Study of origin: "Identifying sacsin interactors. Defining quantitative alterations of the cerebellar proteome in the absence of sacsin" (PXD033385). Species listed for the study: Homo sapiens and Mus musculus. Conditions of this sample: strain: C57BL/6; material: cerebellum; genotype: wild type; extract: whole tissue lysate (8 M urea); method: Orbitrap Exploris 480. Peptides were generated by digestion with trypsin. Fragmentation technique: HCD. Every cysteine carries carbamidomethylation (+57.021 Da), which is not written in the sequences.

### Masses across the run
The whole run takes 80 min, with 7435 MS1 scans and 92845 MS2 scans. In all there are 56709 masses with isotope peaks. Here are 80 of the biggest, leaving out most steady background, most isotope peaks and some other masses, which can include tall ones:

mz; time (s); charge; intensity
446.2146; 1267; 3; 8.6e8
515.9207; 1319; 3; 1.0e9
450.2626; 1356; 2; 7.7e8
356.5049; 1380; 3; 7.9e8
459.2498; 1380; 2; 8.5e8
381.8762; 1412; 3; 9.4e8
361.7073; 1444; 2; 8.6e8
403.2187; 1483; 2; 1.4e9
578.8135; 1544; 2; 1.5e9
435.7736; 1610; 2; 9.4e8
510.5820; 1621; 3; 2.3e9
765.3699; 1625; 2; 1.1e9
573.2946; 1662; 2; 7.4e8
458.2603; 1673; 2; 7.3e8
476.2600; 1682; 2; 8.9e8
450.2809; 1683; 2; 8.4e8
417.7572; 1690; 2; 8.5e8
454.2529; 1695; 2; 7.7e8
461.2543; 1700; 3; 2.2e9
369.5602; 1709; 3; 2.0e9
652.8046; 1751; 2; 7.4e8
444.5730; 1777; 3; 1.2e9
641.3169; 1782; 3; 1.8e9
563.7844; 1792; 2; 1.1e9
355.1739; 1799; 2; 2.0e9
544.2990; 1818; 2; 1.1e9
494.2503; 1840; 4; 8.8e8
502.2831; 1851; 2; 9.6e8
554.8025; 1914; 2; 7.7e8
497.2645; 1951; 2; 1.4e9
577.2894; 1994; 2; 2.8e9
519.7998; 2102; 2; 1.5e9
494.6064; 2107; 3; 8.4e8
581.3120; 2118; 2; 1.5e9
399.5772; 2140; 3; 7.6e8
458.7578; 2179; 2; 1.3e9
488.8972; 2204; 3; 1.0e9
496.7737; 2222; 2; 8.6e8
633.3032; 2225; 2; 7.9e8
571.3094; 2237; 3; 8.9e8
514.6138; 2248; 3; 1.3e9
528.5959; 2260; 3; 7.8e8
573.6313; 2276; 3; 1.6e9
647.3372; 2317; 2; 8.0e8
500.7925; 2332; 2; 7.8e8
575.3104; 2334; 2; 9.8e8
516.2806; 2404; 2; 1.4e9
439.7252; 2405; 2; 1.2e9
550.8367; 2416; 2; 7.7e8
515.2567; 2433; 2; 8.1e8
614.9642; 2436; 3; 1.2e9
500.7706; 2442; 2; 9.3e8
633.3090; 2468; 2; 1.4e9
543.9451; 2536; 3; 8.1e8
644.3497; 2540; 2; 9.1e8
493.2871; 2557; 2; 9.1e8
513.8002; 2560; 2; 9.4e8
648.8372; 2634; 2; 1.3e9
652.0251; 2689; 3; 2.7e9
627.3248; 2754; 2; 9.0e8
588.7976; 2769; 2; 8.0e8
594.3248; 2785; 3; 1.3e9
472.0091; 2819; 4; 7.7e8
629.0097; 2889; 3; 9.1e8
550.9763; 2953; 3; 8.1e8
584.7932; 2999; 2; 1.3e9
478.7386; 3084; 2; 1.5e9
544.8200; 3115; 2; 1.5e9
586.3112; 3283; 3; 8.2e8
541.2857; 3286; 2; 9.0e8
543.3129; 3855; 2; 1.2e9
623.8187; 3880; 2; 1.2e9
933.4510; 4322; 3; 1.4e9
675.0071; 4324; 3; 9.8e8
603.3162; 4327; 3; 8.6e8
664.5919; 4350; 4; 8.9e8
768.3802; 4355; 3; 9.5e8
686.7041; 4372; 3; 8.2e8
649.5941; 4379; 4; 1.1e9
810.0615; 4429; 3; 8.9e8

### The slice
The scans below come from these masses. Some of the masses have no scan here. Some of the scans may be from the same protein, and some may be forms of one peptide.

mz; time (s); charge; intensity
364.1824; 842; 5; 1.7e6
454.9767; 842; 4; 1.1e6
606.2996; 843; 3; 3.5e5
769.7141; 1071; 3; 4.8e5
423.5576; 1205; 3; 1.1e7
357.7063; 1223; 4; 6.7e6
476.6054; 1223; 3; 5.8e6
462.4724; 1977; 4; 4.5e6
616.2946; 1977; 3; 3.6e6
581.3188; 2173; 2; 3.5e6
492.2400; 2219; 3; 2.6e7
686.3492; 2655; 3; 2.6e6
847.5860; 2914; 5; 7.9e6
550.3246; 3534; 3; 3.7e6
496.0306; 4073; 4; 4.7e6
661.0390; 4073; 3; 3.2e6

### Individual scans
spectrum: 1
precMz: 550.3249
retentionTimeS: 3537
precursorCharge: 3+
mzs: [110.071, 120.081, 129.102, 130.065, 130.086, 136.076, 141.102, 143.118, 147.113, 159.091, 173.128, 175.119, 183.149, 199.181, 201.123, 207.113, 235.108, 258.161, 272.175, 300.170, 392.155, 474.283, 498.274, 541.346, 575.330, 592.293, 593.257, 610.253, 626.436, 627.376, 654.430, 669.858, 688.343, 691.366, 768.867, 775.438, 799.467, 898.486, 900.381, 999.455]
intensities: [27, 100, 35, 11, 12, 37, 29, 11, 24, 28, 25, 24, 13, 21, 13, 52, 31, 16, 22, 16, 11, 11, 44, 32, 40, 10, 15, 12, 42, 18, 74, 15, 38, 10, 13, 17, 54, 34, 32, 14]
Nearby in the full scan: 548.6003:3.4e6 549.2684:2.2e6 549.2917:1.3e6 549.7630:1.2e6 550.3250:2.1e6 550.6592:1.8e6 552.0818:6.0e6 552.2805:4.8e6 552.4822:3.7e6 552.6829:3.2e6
Fragment annotation:
129.102,y1-H2O
130.086,y1-NH3
147.113,y1
498.274,y9++
541.346,b5
626.436,a6
654.430,b6
898.486,y8
Peptide candidates:
1. RTLLGLPPLPEDSIK [probable, 90%]

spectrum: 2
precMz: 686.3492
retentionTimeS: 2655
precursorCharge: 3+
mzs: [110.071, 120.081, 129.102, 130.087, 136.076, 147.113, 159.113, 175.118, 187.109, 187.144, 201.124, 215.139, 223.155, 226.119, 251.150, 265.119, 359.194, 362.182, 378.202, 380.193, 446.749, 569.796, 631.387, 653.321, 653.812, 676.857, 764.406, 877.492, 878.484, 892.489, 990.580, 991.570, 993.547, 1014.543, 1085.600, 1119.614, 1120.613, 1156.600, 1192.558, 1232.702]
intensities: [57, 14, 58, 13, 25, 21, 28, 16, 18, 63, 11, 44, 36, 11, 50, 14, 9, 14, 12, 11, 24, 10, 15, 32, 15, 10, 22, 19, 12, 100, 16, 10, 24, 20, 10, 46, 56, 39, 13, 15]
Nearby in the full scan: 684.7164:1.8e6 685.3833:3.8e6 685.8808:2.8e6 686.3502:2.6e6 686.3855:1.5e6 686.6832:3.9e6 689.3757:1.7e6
Fragment annotation:
129.102,y1-H2O
130.087,y1-NH3
147.113,y1
631.387,y5
653.321,b6
1192.558,y10
Peptide candidates:
1. VPQQAELVDEDAMSQIRK [possible, 60%]
Probable second peptide in the scan: HLEIIYAINQR [z=2] - y1 175.118, b2 251.150, b3 380.193, y6 764.406, y7 877.492, y8 990.580, y9 1119.614, y10 1232.702

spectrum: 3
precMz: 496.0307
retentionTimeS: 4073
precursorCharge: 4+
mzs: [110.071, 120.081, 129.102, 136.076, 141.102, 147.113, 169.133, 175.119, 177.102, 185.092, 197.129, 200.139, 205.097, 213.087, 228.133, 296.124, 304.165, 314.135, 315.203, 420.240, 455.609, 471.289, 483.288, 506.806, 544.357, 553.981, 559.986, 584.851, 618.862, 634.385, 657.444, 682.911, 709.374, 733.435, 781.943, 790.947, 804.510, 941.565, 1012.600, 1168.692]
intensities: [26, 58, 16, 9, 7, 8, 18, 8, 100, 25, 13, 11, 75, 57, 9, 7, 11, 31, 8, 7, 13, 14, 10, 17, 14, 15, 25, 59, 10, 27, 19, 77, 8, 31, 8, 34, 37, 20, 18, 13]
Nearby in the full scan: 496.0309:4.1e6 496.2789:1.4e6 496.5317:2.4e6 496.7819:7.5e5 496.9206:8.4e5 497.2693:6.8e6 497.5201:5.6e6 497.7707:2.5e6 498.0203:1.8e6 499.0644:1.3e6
Fragment annotation:
110.071,imm(H)
120.081,imm(F)
129.102,y1-H2O
147.113,y1
169.133,internal VP-CO
177.102,a2
185.092,internal PD-CO
197.129,internal VP
205.097,b2
213.087,internal PD
228.133,internal GVA
296.124,internal PDT-H2O
304.165,b3
314.135,internal PDT
420.240,y15++++
455.609,y12+++
471.289,y7++
506.806,y8++
544.357,y4
559.986,y15+++
584.851,y10++
634.385,y11++
657.444,y5
682.911,y12++
733.435,y13++
781.943,y14-H2O++
790.947,y14++
804.510,y6
941.565,y7
1012.600,y8
1168.692,y10
Peptide candidates:
1. GFVPDTPVGVAHFLLQRK [confident, 99%]

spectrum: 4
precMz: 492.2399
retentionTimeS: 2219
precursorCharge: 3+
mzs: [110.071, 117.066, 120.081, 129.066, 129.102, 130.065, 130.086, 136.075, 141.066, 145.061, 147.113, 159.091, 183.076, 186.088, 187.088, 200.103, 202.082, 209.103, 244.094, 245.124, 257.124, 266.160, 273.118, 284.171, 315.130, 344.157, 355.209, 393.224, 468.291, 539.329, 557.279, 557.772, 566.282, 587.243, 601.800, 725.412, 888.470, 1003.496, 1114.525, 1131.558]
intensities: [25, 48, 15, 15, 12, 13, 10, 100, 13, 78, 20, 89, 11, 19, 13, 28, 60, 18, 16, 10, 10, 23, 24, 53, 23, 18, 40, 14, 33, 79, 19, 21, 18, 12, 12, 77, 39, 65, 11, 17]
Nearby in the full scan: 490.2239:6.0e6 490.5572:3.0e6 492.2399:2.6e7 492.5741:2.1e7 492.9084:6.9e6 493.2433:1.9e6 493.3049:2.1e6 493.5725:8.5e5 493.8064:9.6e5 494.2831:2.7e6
Fragment annotation:
110.071,imm(H)
117.066,a2
129.066,internal GA
129.102,y1-H2O
130.086,y1-NH3
136.075,imm(Y)
145.061,b2
147.113,y1
159.091,imm(W)
186.088,internal GGA
200.103,internal AQ
202.082,b3
209.103,internal AH
244.094,internal QD
245.124,a4
257.124,internal GGAA
266.160,y2-H2O
273.118,b4
284.171,y2
315.130,internal AQD
344.157,b5
355.209,y3
393.224,internal ALAH
468.291,y4
539.329,y5
557.279,y9-H2O++
557.772,y9-NH3++
566.282,y9++
587.243,b7
601.800,y10++
725.412,y6
888.470,y7
1003.496,y8
1114.525,y9-NH3
1131.558,y9
Peptide candidates:
1. SGGAAQDYWALAHK [confident, 99%]

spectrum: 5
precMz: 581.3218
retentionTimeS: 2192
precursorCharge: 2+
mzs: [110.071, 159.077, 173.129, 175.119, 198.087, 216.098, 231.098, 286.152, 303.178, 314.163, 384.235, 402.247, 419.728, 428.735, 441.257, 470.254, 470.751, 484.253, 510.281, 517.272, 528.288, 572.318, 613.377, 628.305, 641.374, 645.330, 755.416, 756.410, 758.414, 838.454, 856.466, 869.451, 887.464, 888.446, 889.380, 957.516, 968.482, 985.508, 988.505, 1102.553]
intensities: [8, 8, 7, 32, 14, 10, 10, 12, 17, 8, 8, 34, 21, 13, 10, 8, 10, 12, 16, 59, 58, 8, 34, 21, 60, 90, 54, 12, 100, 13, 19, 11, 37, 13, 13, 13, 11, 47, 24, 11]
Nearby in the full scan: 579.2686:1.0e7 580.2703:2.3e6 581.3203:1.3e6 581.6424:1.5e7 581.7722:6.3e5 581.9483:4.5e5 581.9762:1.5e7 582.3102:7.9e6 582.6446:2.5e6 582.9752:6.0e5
Fragment annotation:
175.119,y1
286.152,b2
303.178,y2
528.288,b4
572.318,prec-H2O++
641.374,b5
988.505,y8-NH3
Peptide candidates:
1. RELELAFQR [probable, 95%]

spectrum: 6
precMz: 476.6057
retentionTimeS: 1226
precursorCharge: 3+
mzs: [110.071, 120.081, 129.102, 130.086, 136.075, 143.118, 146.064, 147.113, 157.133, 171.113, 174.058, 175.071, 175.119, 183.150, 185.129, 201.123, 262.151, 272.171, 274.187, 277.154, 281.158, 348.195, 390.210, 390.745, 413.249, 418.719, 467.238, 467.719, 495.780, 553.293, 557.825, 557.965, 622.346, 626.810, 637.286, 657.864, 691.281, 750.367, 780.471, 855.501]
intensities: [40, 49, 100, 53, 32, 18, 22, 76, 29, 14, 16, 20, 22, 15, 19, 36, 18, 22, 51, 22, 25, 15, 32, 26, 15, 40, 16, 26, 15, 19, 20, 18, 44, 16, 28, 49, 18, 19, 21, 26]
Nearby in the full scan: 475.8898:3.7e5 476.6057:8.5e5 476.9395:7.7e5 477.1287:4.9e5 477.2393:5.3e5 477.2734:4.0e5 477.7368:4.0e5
Fragment annotation:
129.102,y1-H2O
130.086,y1-NH3
147.113,y1
157.133,a2
185.129,b2
557.825,y9++
622.346,y10++
657.864,y11++
Peptide candidates:
1. LAEIMNRKEPVK [probable, 90%]

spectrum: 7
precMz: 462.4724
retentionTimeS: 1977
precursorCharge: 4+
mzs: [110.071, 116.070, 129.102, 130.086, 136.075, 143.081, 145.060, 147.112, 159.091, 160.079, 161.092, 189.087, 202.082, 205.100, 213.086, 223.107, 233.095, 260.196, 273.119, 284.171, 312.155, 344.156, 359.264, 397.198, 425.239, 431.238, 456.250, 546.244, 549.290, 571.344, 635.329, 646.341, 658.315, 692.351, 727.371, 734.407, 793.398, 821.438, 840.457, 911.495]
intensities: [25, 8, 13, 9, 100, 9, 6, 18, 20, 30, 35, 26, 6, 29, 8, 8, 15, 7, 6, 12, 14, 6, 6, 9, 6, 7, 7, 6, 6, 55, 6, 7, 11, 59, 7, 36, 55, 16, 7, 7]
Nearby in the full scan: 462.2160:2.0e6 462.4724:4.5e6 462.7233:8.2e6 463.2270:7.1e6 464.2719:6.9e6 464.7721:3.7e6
Relative to scan 4, this peptide measures about 372.16 Da heavier. The peaks in common include scan 4's b2, b3, b4, b5 and y1. Shifted by that mass: scan 4's y3 to 727.371 (y6 here), y4 to 840.457 (y7 here), y5 to 911.495 (y8 here).
Fragment annotation:
110.071,imm(H)
129.102,y1-H2O
130.086,y1-NH3
136.075,imm(Y)
145.060,b2
147.112,y1
159.091,imm(W)
202.082,b3
273.119,b4
344.156,b5
456.250,y8++
549.290,y9++
727.371,y6
840.457,y7
911.495,y8
Peptide candidates:
1. SGGAAQDYWALAHKEDK [confident, 99%]

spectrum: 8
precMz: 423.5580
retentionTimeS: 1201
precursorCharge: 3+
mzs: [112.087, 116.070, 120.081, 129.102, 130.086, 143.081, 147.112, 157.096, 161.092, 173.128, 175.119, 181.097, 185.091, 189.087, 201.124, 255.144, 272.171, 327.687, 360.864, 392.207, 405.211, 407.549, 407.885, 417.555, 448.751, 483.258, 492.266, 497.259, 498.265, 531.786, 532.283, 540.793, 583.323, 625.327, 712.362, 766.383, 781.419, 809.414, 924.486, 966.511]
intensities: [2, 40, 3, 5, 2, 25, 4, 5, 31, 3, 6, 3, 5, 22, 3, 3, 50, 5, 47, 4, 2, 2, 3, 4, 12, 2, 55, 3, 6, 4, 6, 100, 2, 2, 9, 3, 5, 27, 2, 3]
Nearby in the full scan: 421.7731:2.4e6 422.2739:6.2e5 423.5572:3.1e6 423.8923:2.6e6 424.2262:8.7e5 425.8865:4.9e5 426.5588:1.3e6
Fragment annotation:
112.087,imm(R-NH3)
157.096,internal PS-CO
161.092,a2
173.128,internal SL-CO
175.119,y1
185.091,internal PS
189.087,b2
201.124,internal SL
255.144,y2-NH3
272.171,y2
327.687,y5++
360.864,y9+++
392.207,y6++
417.555,prec-H2O+++
448.751,y7++
483.258,y8-H2O++
492.266,y8++
498.265,y4
531.786,y9-H2O++
532.283,y9-NH3++
540.793,y9++
583.323,internal PSLER
766.383,y6-NH3
Peptide candidates:
1. STPSLERPEPR [confident, 99%]

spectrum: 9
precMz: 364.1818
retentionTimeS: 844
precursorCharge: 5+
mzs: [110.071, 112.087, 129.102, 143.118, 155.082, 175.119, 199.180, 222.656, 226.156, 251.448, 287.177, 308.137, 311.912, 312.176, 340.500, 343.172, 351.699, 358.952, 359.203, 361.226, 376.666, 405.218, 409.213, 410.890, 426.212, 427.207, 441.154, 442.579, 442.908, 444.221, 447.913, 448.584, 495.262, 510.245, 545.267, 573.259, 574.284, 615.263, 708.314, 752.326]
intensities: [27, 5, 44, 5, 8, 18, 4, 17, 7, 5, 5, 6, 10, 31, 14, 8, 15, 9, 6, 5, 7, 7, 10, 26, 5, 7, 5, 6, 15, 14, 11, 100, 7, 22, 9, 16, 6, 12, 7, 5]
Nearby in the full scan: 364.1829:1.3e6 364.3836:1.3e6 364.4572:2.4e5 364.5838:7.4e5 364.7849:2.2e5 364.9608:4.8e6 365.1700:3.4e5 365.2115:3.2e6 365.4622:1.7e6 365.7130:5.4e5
Fragment annotation:
110.071,imm(H)
112.087,imm(R-NH3)
175.119,y1
251.448,y6+++
308.137,y5++
312.176,y2
340.500,y9+++
343.172,b3
376.666,y6++
426.212,b4-H2O
427.207,y3
441.154,internal HGMD
444.221,b4
510.245,y9++
545.267,a5
573.259,b5
574.284,y10++
615.263,y5
752.326,y6
Peptide candidates:
1. ARDTEPKPGLHGMDHR [confident, 99%]

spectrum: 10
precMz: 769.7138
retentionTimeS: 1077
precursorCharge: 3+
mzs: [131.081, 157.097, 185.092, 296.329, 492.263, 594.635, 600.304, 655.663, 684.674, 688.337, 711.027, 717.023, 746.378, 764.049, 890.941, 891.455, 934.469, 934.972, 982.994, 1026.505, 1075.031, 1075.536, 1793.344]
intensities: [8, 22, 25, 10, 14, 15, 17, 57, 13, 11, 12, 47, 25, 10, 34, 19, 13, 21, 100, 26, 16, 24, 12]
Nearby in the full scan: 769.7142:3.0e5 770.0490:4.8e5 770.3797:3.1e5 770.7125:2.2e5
Fragment annotation:
131.081,a2
157.097,internal SP-CO
185.092,internal SP
492.263,y9++
600.304,y5
684.674,y19+++
717.023,y20+++
764.049,prec-NH3+++
890.941,y16++
934.469,y17++
934.972,y17++ iso1
982.994,y18++
1026.505,y19++
1075.031,y20++
1075.536,y20++ iso1
Peptide candidates:
1. ASPSPSPSEARQEPASKPDVNR [probable, 90%]

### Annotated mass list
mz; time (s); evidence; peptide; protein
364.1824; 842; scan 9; ARDTEPKPGLHGMDHR; Iqsec1
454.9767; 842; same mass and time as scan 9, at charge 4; ARDTEPKPGLHGMDHR; Iqsec1
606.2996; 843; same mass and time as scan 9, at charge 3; ARDTEPKPGLHGMDHR; Iqsec1
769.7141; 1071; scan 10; ASPSPSPSEARQEPASKPDVNR; Prrt2
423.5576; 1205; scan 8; STPSLERPEPR; Iqsec1
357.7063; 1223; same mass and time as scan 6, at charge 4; LAEIMNRKEPVK; Rock2
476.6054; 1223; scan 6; LAEIMNRKEPVK; Rock2
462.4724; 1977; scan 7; SGGAAQDYWALAHKEDK; Iqsec1
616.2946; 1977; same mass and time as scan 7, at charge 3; SGGAAQDYWALAHKEDK; Iqsec1
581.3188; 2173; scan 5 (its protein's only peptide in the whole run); RELELAFQR; ANKRD26 (rests on one peptide)
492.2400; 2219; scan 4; SGGAAQDYWALAHK; Iqsec1
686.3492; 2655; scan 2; VPQQAELVDEDAMSQIRK (uncertain); Katnb1, if the peptide is right
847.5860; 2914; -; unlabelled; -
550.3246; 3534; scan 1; RTLLGLPPLPEDSIK; Strip1
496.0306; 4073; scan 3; GFVPDTPVGVAHFLLQRK; Iqsec1
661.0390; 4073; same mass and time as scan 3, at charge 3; GFVPDTPVGVAHFLLQRK; Iqsec1

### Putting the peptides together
- Scans 3, 4, 7, 8 and 9: 5 peptides of IQ motif and SEC7 domain-containing protein 1 (Iqsec1, Q8R0S2). These scans cover residues 274-289, 334-350, 359-369 and 548-565 of its 961 residues.